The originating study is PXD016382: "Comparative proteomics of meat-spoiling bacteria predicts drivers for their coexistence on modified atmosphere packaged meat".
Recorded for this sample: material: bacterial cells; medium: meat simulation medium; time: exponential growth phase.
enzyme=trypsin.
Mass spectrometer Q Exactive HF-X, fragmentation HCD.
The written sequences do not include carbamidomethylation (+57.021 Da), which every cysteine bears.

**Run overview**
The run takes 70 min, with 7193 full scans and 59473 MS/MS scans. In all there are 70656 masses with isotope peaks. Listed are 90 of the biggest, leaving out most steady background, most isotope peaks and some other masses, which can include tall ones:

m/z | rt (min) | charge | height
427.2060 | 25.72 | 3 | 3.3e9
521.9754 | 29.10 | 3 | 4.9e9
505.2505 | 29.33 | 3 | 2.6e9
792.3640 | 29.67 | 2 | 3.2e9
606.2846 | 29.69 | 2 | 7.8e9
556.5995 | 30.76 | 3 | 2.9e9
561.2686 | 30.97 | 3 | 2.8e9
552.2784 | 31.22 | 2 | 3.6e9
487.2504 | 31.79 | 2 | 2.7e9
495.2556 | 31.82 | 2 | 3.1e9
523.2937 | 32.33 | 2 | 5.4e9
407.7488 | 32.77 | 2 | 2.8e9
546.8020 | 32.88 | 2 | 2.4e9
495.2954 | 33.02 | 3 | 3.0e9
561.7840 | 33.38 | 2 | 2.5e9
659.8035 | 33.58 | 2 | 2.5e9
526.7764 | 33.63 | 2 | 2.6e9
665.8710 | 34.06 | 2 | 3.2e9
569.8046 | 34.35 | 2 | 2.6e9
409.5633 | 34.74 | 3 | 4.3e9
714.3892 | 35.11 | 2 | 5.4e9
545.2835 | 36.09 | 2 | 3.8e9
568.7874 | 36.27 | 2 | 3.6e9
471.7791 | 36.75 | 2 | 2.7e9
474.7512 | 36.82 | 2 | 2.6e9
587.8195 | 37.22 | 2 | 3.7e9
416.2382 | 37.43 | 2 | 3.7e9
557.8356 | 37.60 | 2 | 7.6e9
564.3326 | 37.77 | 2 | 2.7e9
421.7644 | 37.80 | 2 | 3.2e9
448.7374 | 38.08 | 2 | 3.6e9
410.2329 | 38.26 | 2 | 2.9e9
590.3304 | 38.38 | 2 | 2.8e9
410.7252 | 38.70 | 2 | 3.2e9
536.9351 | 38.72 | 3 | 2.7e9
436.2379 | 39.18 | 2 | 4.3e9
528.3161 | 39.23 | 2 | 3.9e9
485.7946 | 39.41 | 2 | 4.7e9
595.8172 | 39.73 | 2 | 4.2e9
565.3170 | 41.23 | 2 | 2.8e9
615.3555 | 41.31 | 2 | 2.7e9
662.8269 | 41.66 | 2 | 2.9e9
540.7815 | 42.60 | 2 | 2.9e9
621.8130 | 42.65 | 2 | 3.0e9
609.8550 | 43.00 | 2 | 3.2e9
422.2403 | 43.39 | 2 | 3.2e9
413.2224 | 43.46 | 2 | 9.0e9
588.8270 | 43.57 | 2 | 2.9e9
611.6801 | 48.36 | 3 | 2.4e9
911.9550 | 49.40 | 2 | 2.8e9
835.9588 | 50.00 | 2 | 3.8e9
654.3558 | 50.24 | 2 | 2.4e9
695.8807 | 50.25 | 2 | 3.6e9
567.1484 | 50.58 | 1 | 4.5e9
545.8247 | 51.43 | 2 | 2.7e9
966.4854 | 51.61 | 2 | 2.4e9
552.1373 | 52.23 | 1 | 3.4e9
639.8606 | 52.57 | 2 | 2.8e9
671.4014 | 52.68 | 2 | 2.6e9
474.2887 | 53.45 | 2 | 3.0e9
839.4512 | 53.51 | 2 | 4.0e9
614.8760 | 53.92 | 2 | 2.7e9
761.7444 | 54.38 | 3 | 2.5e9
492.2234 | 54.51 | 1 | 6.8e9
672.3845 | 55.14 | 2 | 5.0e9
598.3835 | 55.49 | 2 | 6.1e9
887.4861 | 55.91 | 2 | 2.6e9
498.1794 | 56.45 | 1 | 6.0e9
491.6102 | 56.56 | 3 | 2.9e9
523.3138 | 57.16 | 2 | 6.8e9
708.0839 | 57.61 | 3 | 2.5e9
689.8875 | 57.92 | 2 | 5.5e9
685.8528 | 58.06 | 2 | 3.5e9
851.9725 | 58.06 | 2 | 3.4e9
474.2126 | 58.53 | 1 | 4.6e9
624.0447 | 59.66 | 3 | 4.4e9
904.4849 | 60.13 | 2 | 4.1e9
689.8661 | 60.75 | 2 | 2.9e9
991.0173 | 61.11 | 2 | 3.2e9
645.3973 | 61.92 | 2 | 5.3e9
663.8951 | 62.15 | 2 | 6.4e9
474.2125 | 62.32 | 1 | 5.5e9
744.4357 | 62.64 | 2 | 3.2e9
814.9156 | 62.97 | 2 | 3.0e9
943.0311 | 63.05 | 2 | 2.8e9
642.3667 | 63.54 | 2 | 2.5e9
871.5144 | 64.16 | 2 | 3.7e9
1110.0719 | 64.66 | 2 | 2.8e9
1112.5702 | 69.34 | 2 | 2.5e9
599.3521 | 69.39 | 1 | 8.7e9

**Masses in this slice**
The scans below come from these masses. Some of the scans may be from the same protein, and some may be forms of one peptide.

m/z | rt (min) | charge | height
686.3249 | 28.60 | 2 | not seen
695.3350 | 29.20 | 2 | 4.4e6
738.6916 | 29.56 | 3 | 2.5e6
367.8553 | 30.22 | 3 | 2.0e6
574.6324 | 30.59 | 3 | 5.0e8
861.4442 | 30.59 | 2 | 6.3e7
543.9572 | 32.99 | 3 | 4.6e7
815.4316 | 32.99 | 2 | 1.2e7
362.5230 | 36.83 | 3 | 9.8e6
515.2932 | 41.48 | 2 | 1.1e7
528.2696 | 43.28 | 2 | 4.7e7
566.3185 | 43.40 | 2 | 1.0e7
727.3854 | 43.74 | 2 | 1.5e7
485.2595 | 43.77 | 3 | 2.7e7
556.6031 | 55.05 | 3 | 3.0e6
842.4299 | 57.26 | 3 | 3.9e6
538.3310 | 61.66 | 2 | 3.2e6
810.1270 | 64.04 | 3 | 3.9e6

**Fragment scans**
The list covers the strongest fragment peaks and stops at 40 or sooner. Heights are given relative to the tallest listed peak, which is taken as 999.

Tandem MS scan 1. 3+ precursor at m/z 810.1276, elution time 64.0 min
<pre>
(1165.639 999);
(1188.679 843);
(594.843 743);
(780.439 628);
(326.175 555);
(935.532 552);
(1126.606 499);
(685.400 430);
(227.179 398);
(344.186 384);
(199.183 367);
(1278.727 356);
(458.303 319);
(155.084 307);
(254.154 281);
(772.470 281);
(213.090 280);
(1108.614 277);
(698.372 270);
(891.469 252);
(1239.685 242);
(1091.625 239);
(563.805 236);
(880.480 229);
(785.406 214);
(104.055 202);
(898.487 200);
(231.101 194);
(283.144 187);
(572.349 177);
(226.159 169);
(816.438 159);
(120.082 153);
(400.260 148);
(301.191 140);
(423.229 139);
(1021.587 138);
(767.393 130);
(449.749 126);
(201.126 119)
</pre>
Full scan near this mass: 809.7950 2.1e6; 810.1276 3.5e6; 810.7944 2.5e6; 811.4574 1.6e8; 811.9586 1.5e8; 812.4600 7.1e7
Assigned peaks: y_4 (458.303) | y_5 +N (572.349) | y_7 +SL (772.470) | y_8 +Y (935.532) | y_10 +GV (1091.625) | y_11 +P (1188.679) | y_11++ (594.843) | b_6 (698.372) | b_7 +S (785.406) | b_8 +I (898.487) | b_8++ (449.749) | b_10 +ID (1126.606) | b_10++ (563.805) | b_11 +L (1239.685) | b_7-H2O (767.393) | b_8-H2O (880.480) | internal PG (155.084) | internal II-CO (199.183) | internal SI (201.126) | internal II (227.179) | internal PGV (254.154) | internal DLP (326.175) | imm F (120.082)
Best match: INHSFVSIIDLPGVYSLNPLTK selected as M+1 0.90
Protein: Ferrous iron transport protein B (feoB, A0A7Z8CY71)

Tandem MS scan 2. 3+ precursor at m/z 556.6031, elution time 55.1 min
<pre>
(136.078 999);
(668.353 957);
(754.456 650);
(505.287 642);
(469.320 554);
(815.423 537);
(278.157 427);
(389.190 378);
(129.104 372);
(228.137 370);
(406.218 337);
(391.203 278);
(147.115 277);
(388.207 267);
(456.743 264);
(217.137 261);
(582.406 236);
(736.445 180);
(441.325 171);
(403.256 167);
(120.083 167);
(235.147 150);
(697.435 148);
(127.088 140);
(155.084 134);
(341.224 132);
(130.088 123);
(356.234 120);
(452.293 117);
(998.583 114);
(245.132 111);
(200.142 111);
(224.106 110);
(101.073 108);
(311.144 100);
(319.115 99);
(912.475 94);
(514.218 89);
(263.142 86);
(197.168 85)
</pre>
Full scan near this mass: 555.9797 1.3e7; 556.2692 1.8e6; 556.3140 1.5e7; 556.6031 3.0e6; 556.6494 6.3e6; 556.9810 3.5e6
Assigned peaks: -
Best match: no confident match

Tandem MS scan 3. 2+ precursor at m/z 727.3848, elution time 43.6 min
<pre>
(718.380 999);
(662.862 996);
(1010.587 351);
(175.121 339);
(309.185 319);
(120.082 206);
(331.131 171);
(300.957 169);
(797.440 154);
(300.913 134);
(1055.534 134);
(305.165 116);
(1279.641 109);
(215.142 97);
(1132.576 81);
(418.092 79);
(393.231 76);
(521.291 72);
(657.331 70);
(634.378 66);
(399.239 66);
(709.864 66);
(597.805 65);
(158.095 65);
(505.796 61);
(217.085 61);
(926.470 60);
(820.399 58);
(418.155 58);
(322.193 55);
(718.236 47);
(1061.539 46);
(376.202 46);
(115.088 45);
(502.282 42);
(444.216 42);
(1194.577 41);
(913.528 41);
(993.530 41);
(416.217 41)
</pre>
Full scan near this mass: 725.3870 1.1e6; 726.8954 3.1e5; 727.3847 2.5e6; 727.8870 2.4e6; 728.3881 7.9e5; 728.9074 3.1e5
Assigned peaks: y_1 +R (175.121) | y_2 +F (322.193) | y_3 +A (393.231) | y_4 +Q (521.291) | y_5 +L (634.378) | y_6 +Y (797.440) | y_7 +E (926.470) | y_8 +E (1055.534) | y_10++ +LR (662.862) | b_3 +ELR (399.239) | b_5 +EE (657.331) | b_6 +Y (820.399) | b_8 +LQ (1061.539) | b_9 +A (1132.576) | b_10 +F (1279.641) | y_1-NH3 (158.095) | y_2-NH3 (305.165) | y_3-NH3 (376.202) | y_9-NH3++ (597.805) | a_2 (215.142) | p-H2O++ (718.380) | imm F (120.082)
Best match: ELREEYLQAFR 0.99
Protein: UPF0291 protein CKN69_07505 (CKN69_07505, A0A2R7ZZM5)
Another precursor seems to contribute: SENLPANLIQAQR (2+, m/z 727.40): b_2 (217.085) | b_3 (331.131) | b_4 (444.216) | y_4 (502.282) | y_8 (913.528) | y_9 (1010.587)

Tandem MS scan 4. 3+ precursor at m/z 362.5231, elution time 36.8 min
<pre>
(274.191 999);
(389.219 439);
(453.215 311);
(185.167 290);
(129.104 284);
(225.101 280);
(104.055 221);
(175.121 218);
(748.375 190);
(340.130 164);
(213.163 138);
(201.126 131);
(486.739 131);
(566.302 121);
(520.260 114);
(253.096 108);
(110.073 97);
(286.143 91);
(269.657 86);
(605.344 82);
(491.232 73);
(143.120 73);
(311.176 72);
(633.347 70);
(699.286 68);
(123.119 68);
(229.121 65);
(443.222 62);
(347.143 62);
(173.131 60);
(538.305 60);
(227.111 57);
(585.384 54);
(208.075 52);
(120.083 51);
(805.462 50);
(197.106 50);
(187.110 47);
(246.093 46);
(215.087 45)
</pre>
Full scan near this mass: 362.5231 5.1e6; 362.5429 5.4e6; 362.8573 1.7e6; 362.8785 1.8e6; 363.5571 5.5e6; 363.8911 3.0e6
Assigned peaks: y_1 +R (175.121) | y_2 +V (274.191) | y_3 +D (389.219) | y_4 +M (520.260) | y_5 +L (633.347) | y_6 +D (748.375) | y_7++ +H (443.222) | y_8++ +S (486.739) | b_2 +LS (201.126) | b_4 +HD (453.215) | b_4++ (227.111) | b_5 +L (566.302) | a_2 (173.131) | a_5 (538.305) | internal SH-CO (197.106) | internal SH (225.101) | internal DL (229.121) | internal HD (253.096) | internal SHD (340.130) | imm M (104.055) | imm H (110.073)
Best match: LSHDLMDVR 0.99
Protein: FadR family transcriptional regulator (MX635_00485, A0AAW8R9B2)

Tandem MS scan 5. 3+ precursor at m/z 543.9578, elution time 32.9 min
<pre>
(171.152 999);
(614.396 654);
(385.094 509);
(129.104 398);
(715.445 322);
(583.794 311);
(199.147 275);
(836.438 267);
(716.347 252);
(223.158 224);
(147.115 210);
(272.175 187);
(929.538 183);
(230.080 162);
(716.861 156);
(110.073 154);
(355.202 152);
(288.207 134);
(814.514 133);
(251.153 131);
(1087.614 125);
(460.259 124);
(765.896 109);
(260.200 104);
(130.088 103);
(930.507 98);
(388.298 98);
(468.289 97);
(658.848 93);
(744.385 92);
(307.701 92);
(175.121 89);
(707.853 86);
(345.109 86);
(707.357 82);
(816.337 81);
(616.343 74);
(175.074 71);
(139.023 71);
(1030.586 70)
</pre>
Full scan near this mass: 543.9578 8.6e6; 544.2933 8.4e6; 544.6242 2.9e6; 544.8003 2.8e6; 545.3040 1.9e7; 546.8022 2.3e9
Assigned peaks: y_1 +K (147.115) | y_2 +L (260.200) | y_3 +K (388.298) | y_5 +PE (614.396) | y_5++ (307.701) | y_6 +T (715.445) | y_7 +V (814.514) | y_8 +D (929.538) | y_9 +T (1030.586) | y_10 +G (1087.614) | y_12++ +ND (658.848) | y_14++ +VD (765.896) | b_2 +VV (199.147) | y_1-H2O (129.104) | y_1-NH3 (130.088) | y_13-H2O++ (707.357) | y_13-NH3++ (707.853) | a_2 (171.152) | internal DN (230.080) | internal DND (345.109) | internal PEK (355.202) | internal PEKL (468.289)
Best match: VVDNDGTDVTPEKLK 0.99
Protein: UPF0291 protein CKN69_07505 (CKN69_07505, A0A2R7ZZM5)

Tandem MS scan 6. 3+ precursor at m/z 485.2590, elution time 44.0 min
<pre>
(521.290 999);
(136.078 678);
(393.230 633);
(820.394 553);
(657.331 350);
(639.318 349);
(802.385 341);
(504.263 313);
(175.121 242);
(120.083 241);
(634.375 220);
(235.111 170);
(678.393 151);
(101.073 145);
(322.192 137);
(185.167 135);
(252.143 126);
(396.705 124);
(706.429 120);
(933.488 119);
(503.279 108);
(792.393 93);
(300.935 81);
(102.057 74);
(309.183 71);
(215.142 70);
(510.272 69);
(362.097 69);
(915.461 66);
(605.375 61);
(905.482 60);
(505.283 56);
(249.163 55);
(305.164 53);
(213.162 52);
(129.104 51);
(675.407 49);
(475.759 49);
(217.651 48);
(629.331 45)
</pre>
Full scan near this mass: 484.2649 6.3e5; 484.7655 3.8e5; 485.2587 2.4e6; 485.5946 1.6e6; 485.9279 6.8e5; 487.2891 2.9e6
The same neutral mass as scan 3, in a different charge state and at about the same time. Shared peaks include scan 3's b_5, b_6, y_1, y_2, y_3, y_4 and y_5.
Assigned peaks: y_1 +R (175.121) | y_2 +F (322.192) | y_3 +A (393.230) | y_4 +Q (521.290) | y_5 +L (634.375) | b_5 (657.331) | b_6 +Y (820.394) | b_7 +L (933.488) | y_2-NH3 (305.164) | y_4-H2O (503.279) | y_4-NH3 (504.263) | b_4-H2O (510.272) | b_5-H2O (639.318) | b_6-H2O (802.385) | a_1 (102.057) | a_2 (215.142) | a_5 (629.331) | a_7 (905.482) | imm Q (101.073) | imm F (120.083) | imm Y (136.078)
Best match: ELREEYLQAFR 0.99
Protein: UPF0291 protein CKN69_07505 (CKN69_07505, A0A2R7ZZM5)

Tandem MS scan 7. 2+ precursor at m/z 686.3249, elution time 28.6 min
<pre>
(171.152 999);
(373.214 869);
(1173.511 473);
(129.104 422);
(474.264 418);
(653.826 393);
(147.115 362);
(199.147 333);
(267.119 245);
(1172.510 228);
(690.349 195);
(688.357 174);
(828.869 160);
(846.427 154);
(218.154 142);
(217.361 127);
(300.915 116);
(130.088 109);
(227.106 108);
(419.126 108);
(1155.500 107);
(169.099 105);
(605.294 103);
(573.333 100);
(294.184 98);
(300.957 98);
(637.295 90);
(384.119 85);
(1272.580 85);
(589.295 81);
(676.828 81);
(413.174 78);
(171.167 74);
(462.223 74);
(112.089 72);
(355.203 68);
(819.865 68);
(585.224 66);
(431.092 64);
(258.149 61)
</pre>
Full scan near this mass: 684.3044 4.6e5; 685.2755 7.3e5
Assigned peaks: y_1 +K (147.115) | y_3 +PE (373.214) | y_4 +T (474.264) | y_5 +V (573.333) | y_6 +D (688.357) | y_8 +GT (846.427) | y_11 +DN(-17.03)D (1173.511) | y_12 +V (1272.580) | b_2 +VV (199.147) | y_1-H2O (129.104) | y_1-NH3 (130.088) | y_2-H2O (258.149) | y_3-H2O (355.203) | y_11-H2O (1155.500) | a_2 (171.152) | internal PE (227.106)
Best match: VVDN(-17.03)DGTDVTPEK 0.70; or another sequence or form 0.30
Protein: UPF0291 protein CKN69_07505 (CKN69_07505, A0A2R7ZZM5), if the peptide is right

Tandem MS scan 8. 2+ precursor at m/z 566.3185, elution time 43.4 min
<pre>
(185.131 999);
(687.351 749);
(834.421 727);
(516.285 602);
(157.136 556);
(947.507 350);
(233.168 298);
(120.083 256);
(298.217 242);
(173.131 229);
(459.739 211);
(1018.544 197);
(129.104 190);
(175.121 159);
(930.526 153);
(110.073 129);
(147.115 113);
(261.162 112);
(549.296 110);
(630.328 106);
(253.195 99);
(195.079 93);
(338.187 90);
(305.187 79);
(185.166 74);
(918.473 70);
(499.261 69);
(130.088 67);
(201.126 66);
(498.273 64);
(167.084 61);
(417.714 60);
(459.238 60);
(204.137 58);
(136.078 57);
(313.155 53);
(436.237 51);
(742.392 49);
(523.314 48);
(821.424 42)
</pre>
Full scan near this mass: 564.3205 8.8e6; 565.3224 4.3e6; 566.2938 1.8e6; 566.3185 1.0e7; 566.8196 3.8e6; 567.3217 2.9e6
Assigned peaks: y_1 +K (147.115) | y_2 +G (204.137) | y_3 +T (305.187) | y_5 +PN (516.285) | y_6 +N (630.328) | y_7 +G (687.351) | y_8 +F (834.421) | y_8++ (417.714) | y_9 +L (947.507) | y_10 +A (1018.544) | b_2 +IA (185.131) | b_3 +L (298.217) | y_1-H2O (129.104) | y_1-NH3 (130.088) | y_5-H2O (498.273) | y_5-NH3 (499.261) | a_2 (157.136) | internal LF-CO (233.168) | internal LF (261.162) | internal PNT (313.155) | imm F (120.083)
Best match: IALFGNPNTGK 0.99
Protein: Ferrous iron transport protein B (feoB, A0A7Z8CY71)

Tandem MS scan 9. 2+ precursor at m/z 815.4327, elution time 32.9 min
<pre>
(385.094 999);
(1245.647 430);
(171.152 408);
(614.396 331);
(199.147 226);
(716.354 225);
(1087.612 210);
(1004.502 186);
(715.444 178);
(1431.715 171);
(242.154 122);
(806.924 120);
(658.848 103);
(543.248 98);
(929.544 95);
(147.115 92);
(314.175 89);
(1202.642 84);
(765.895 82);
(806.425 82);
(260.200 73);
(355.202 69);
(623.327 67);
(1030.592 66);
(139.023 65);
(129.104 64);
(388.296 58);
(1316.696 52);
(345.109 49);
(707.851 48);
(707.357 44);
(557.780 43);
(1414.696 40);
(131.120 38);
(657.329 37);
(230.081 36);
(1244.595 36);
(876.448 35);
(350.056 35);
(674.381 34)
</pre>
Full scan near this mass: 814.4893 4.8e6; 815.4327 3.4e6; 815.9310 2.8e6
The same neutral mass as scan 5, at another charge and at about the same time. The peaks in common include that scan's y_3, y_5, y_6, y_8, y_9, y_10, y_12++ and y_14++.
Assigned peaks: y_1 +K (147.115) | y_2 +L (260.200) | y_3 +K (388.296) | y_5 +PE (614.396) | y_6 +T (715.444) | y_8 +DV (929.544) | y_9 +T (1030.592) | y_10 +G (1087.612) | y_11 +D (1202.642) | y_12 +N (1316.696) | y_12++ (658.848) | y_13 +D (1431.715) | y_13++ (716.354) | y_14++ +V (765.895) | b_2 +VV (199.147) | b_3 +D (314.175) | b_5 +ND (543.248) | y_1-H2O (129.104) | y_13-NH3 (1414.696) | y_13-H2O++ (707.357) | y_13-NH3++ (707.851) | a_2 (171.152) | p-H2O++ (806.425) | p-NH3++ (806.924) | internal DN (230.081) | internal DND (345.109) | internal PEK (355.202)
Best match: VVDNDGTDVTPEKLK 0.99
Protein: UPF0291 protein CKN69_07505 (CKN69_07505, A0A2R7ZZM5)

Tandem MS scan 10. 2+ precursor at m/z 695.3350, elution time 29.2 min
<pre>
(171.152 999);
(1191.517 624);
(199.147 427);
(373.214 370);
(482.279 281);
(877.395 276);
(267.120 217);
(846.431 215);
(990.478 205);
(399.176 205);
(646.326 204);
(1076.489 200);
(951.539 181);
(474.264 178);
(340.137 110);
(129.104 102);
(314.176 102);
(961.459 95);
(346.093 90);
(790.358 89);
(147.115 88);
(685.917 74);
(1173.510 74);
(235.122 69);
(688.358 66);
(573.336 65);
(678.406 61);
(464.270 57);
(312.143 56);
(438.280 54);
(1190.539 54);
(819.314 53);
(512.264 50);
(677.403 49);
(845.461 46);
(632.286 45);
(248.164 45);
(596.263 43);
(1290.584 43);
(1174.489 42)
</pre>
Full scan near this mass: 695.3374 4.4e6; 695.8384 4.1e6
Against scan 9, this peptide measures about 240.20 Da lighter. Recurring here: that scan's b_2, b_3 and y_1. Moved by the same mass, divided by the ion's charge: that scan's y_12 to 1076.489 (y_10 here), y_13 to 1191.517 (y_11 here), y_13++ to 596.263 (y_11++ here).
Assigned peaks: y_1 +K (147.115) | y_3 +PE (373.214) | y_4 +T (474.264) | y_5 +V (573.336) | y_6 +D (688.358) | y_8 +GT (846.431) | y_9 +D (961.459) | y_10 +N(+0.98) (1076.489) | y_11 +D (1191.517) | y_11++ (596.263) | y_12 +V (1290.584) | b_2 +VV (199.147) | b_3 +D (314.176) | y_1-H2O (129.104) | y_11-H2O (1173.510) | y_11-NH3 (1174.489) | a_2 (171.152) | internal DN(+0.98)D (346.093)
Best match: VVDN(+0.98)DGTDVTPEK 0.99
Protein: UPF0291 protein CKN69_07505 (CKN69_07505, A0A2R7ZZM5)

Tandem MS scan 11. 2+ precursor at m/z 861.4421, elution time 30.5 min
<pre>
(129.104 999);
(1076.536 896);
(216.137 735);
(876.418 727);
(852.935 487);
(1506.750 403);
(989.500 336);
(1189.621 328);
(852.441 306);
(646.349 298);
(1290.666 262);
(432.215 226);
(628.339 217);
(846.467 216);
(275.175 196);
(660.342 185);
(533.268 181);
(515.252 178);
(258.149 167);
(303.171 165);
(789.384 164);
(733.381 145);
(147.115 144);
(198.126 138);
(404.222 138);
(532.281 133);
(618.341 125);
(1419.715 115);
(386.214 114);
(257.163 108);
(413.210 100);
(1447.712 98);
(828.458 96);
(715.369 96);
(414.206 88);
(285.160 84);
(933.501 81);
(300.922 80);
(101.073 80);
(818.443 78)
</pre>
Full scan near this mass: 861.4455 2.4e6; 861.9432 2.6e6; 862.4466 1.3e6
Assigned peaks: y_1 +K (147.115) | y_2 +Q (275.175) | y_3 +E (404.222) | y_4 +Q (532.281) | y_5 +Q (660.342) | y_6 +E (789.384) | y_7 +S (876.418) | y_8 +L (989.500) | y_9 +S (1076.536) | y_10 +L (1189.621) | y_11 +T (1290.666) | y_12 +E (1419.715) | y_13 +S (1506.750) | b_2 +SK (216.137) | b_3 +S (303.171) | b_4 +E (432.215) | b_5 +T (533.268) | b_6 +L (646.349) | b_7 +S (733.381) | b_8 +L (846.467) | b_9 +S (933.501) | b_13 (1447.712) | y_1-H2O (129.104) | y_2-H2O (257.163) | y_2-NH3 (258.149) | b_2-H2O (198.126) | b_3-H2O (285.160) | b_4-H2O (414.206) | b_5-H2O (515.252) | b_6-H2O (628.339) | b_7-H2O (715.369) | b_8-H2O (828.458) | p-H2O++ (852.441) | p-NH3++ (852.935) | imm Q (101.073)
Best match: SKSETLSLSEQQEQK 0.99
Protein: UPF0291 protein CKN69_07505 (CKN69_07505, A0A2R7ZZM5)

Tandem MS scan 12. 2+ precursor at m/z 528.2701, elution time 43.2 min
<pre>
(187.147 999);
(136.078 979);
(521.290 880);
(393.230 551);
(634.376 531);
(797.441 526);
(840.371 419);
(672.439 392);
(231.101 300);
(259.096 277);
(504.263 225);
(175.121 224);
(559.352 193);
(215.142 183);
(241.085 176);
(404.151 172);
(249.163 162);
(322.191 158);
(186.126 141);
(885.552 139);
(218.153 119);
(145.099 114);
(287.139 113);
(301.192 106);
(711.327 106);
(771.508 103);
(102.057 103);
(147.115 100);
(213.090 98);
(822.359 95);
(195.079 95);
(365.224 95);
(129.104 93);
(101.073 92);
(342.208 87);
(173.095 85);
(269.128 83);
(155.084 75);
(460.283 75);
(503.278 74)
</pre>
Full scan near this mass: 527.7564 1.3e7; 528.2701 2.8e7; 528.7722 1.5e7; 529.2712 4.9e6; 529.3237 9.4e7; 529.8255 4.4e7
Relative to scan 3, the neutral mass is about 398.23 Da lighter. Recurring here: scan 3's y_1, y_2, y_3, y_4, y_5 and y_6. Moved by the same mass: scan 3's b_5 to 259.096 (b_2 here).
Assigned peaks: y_1 +R (175.121) | y_2 +F (322.191) | y_3 +A (393.230) | y_4 +Q (521.290) | y_5 +L (634.376) | y_6 +Y (797.441) | b_2 +EE (259.096) | y_4-H2O (503.278) | y_4-NH3 (504.263) | b_2-H2O (241.085) | b_3-H2O (404.151) | a_1 (102.057) | a_2 (231.101) | imm Q (101.073) | imm Y (136.078)
Best match: EEYLQAFR 0.99
Protein: UPF0291 protein CKN69_07505 (CKN69_07505, A0A2R7ZZM5)

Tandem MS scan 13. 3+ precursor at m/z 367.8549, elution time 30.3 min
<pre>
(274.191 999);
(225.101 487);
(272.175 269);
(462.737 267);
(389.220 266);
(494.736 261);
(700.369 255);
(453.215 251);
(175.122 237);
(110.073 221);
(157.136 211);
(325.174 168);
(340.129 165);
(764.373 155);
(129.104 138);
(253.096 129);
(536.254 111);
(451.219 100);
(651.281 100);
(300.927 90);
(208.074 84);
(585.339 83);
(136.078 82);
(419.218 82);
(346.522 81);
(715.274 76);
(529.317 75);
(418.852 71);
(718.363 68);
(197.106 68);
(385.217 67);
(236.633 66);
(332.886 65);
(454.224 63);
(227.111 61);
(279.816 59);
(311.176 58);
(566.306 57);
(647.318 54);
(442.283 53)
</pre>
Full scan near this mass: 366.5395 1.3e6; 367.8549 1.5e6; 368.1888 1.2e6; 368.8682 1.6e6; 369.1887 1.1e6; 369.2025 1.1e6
Relative to scan 4, the neutral mass is about 16.00 Da heavier. Shared peaks include scan 4's b_4, b_4++, y_1, y_2 and y_3. Shifted by that mass, divided by the ion's charge: scan 4's y_4 to 536.254, y_6 to 764.373, y_7++ to 451.219, y_8++ to 494.736.
Assigned peaks: y_1 +R (175.122) | y_2 +V (274.191) | y_3 +D (389.220) | y_4 +M(+15.99) (536.254) | y_5++ +L (325.174) | y_6 +D (764.373) | y_7++ +H (451.219) | y_8++ +S (494.736) | b_4 (453.215) | b_4++ (227.111) | y_5-CH4SO (585.339) | y_6-CH4SO (700.369) | y_7-CH4SO++ (419.218) | y_8-CH4SO++ (462.737) | p-CH4SO+++ (346.522) | internal SH-CO (197.106) | internal SH (225.101) | internal HD (253.096) | internal SHD (340.129) | imm H (110.073)
Best match: LSHDLM(+15.99)DVR 0.99
Protein: FadR family transcriptional regulator (MX635_00485, A0AAW8R9B2)

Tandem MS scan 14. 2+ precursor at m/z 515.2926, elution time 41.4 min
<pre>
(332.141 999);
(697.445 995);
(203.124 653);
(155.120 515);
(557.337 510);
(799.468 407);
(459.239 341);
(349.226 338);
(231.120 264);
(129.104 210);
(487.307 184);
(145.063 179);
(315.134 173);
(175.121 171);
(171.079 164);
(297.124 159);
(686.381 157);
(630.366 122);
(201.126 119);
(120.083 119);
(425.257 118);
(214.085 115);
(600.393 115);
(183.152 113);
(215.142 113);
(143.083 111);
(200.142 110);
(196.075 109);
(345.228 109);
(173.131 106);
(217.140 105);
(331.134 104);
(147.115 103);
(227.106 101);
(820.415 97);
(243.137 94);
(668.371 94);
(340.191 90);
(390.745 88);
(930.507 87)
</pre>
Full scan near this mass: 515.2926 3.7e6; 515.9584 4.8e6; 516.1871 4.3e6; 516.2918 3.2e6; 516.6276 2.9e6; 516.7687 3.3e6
Assigned peaks: y_1 +K (147.115) | y_5 (557.337) | y_6 +E (686.381) | y_7 +I (799.468) | y_8 +M (930.507) | b_2 +VM (231.120) | y_1-H2O (129.104) | y_2-H2O (200.142) | y_2-NH3 (201.126) | y_6-H2O (668.371) | a_2 (203.124) | internal IEP (340.191)
Best match: VMIEPEIAK 0.99
Protein: FadR family transcriptional regulator (MX635_00485, A0AAW8R9B2)

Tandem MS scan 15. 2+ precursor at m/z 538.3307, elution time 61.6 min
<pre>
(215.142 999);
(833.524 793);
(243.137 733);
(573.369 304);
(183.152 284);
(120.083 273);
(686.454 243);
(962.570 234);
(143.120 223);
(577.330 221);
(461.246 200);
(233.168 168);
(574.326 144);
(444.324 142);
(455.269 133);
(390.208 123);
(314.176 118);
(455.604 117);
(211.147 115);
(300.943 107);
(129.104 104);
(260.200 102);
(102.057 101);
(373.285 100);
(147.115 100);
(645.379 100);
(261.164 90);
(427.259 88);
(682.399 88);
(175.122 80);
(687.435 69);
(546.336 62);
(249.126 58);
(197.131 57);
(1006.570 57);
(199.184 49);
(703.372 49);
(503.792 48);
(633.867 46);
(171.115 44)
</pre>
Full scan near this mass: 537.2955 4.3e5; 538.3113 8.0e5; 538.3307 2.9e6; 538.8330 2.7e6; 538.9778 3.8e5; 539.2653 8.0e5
Assigned peaks: y_1 +K (147.115) | y_2 +L (260.200) | y_3 +L (373.285) | y_4 +A (444.324) | y_5 +E (573.369) | y_6 +I (686.454) | y_7 +F (833.524) | y_8 +E (962.570) | b_2 +LE (243.137) | b_3 +F (390.208) | b_6 +IEA (703.372) | y_1-H2O (129.104) | a_2 (215.142) | internal FI-CO (233.168) | internal FI (261.164) | internal IEA (314.176) | internal IEAL (427.259) | internal FIEA (461.246) | imm E (102.057) | imm F (120.083)
Best match: LEFIEALLK 0.99
Protein: Ferrous iron transport protein B (feoB, A0A7Z8CY71)

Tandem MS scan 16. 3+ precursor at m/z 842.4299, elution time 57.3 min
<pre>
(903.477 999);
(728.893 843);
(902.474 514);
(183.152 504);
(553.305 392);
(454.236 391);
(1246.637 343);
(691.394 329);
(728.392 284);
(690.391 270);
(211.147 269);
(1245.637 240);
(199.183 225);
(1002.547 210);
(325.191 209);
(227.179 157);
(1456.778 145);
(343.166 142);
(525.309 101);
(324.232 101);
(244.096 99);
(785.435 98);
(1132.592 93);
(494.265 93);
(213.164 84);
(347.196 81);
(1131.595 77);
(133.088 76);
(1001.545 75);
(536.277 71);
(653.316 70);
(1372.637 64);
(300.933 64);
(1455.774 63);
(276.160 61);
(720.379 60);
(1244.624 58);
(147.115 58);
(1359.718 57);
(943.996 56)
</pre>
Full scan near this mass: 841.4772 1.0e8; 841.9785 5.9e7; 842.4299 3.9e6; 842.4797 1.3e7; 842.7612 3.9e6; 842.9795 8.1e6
Assigned peaks: y_1 +K (147.115) | y_2 +E (276.160)
Best match: LAAEHATPAEVEEMEAICLAIEK 0.50; or another sequence or form 0.50
Protein: FadR family transcriptional regulator (MX635_00485, A0AAW8R9B2), if the peptide is right

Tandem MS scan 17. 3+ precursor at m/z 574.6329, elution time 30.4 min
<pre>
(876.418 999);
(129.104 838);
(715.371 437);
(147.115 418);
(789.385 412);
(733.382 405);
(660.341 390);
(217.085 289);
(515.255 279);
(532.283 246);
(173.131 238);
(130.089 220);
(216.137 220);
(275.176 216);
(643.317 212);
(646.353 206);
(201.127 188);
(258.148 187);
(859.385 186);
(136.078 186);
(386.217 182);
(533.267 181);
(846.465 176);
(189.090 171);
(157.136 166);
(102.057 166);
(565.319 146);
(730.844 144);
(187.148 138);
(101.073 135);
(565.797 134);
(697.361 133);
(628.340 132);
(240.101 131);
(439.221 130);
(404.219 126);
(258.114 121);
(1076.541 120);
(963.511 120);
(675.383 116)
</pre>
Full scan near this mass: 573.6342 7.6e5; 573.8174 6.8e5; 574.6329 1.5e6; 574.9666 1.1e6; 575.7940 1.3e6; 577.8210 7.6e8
Same neutral mass as scan 11, at another charge and at about the same time. The peaks in common include that scan's y_1, y_2, y_3, y_4, y_5, y_6, y_7 and y_9.
Assigned peaks: y_1 +K (147.115) | y_2 +Q (275.176) | y_3 +E (404.219) | y_4 +Q (532.283) | y_5 +Q (660.341) | y_6 +E (789.385) | y_7 +S (876.418) | y_9 +SL (1076.541) | b_2 +SK (216.137) | b_5 +SET (533.267) | b_6 +L (646.353) | b_7 +S (733.382) | b_8 +L (846.465) | y_1-H2O (129.104) | y_1-NH3 (130.089) | y_2-NH3 (258.148) | y_5-NH3 (643.317) | y_7-NH3 (859.385) | b_5-H2O (515.255) | b_6-H2O (628.340) | b_7-H2O (715.371) | internal LS-CO (173.131) | internal SE-CO (189.090) | internal LS (201.127) | internal SE (217.085) | internal EQ-H2O (240.101) | internal EQ (258.114) | imm Q (101.073) | imm E (102.057)
Best match: SKSETLSLSEQQEQK 0.99
Protein: UPF0291 protein CKN69_07505 (CKN69_07505, A0A2R7ZZM5)

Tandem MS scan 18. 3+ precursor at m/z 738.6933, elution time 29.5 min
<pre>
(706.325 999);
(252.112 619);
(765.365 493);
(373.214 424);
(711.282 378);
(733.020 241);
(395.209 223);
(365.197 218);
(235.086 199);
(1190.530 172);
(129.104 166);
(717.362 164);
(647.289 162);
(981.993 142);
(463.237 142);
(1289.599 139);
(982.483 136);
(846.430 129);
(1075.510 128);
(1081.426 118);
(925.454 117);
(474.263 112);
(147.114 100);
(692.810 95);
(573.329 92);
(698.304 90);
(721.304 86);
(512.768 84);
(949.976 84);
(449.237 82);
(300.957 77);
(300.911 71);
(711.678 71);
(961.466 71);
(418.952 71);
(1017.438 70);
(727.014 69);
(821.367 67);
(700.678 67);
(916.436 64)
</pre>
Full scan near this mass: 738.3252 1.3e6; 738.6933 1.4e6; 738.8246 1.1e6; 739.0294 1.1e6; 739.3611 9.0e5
Compared with scan 10, this peptide measures about 824.40 Da heavier. Recurring here: that scan's y_1, y_3, y_4, y_5, y_8 and y_9.
Assigned peaks: y_1 +K (147.114) | y_3 +PE (373.214) | y_4 +T (474.263) | y_5 +V (573.329) | y_7++ +TD (395.209) | y_8 +G (846.430) | y_9 +D (961.466) | y_10 +N (1075.510) | y_11 +D (1190.530) | y_12 +V (1289.599) | y_18++ (981.993) | y_19+++ +H (700.678) | b_2 +NH (252.112) | b_3 +I (365.197) | b_6 +EGM(+15.99) (698.304) | b_8 +KV (925.454) | b_8++ (463.237) | b_9++ +V (512.768) | b_15++ (821.367) | y_1-H2O (129.104) | y_17-H2O++ (916.436) | y_18-CH4SO++ (949.976) | b_2-NH3 (235.086) | p-CH4SO+++ (717.362) | p-NH3+++ (733.020)
Best match: NHIEGM(+15.99)KVVDNDGTDVTPEK 0.99
Protein: UPF0291 protein CKN69_07505 (CKN69_07505, A0A2R7ZZM5)

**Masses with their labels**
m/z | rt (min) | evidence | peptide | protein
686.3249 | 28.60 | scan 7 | VVDN(-17.03)DGTDVTPEK (uncertain) | UPF0291 protein CKN69_07505 (A0A2R7ZZM5), if the peptide is right
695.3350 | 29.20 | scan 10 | VVDN(+0.98)DGTDVTPEK | UPF0291 protein CKN69_07505 (A0A2R7ZZM5)
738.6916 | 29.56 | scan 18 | NHIEGM(+15.99)KVVDNDGTDVTPEK | UPF0291 protein CKN69_07505 (A0A2R7ZZM5)
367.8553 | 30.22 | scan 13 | LSHDLM(+15.99)DVR | FadR family transcriptional regulator (A0AAW8R9B2)
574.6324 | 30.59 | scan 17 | SKSETLSLSEQQEQK | UPF0291 protein CKN69_07505 (A0A2R7ZZM5)
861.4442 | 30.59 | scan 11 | SKSETLSLSEQQEQK | UPF0291 protein CKN69_07505 (A0A2R7ZZM5)
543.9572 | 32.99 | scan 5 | VVDNDGTDVTPEKLK | UPF0291 protein CKN69_07505 (A0A2R7ZZM5)
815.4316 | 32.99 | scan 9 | VVDNDGTDVTPEKLK | UPF0291 protein CKN69_07505 (A0A2R7ZZM5)
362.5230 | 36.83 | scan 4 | LSHDLMDVR | FadR family transcriptional regulator (A0AAW8R9B2)
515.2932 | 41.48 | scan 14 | VMIEPEIAK | FadR family transcriptional regulator (A0AAW8R9B2)
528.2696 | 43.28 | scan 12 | EEYLQAFR | UPF0291 protein CKN69_07505 (A0A2R7ZZM5)
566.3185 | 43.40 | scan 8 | IALFGNPNTGK | feoB
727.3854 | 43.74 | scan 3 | ELREEYLQAFR | UPF0291 protein CKN69_07505 (A0A2R7ZZM5)
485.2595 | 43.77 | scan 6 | ELREEYLQAFR | UPF0291 protein CKN69_07505 (A0A2R7ZZM5)
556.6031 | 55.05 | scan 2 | not assigned | -
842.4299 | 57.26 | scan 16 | LAAEHATPAEVEEMEAICLAIEK (uncertain) | FadR family transcriptional regulator (A0AAW8R9B2), if the peptide is right
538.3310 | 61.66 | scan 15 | LEFIEALLK | feoB
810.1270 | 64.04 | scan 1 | INHSFVSIIDLPGVYSLNPLTK selected as M+1 | feoB

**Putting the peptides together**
- Scans 1, 8 and 15: 3 peptides of Ferrous iron transport protein B (feoB, A0A7Z8CY71). These scans cover residues 3-13, 42-63 and 241-249 of its 661 residues.
- Scans 3, 5, 6, 9, 10, 11, 12, 17 and 18: 6 peptides of UPF0291 protein CKN69_07505 (CKN69_07505, A0A2R7ZZM5). These scans cover residues 17-42 and 47-68 of its 79 residues. Scan 7 may belong here too.
- Scans 4, 13 and 14: 2 peptides of FadR family transcriptional regulator (MX635_00485, A0AAW8R9B2). These scans cover residues 97-114 of its 227 residues. Scan 16 may belong here too.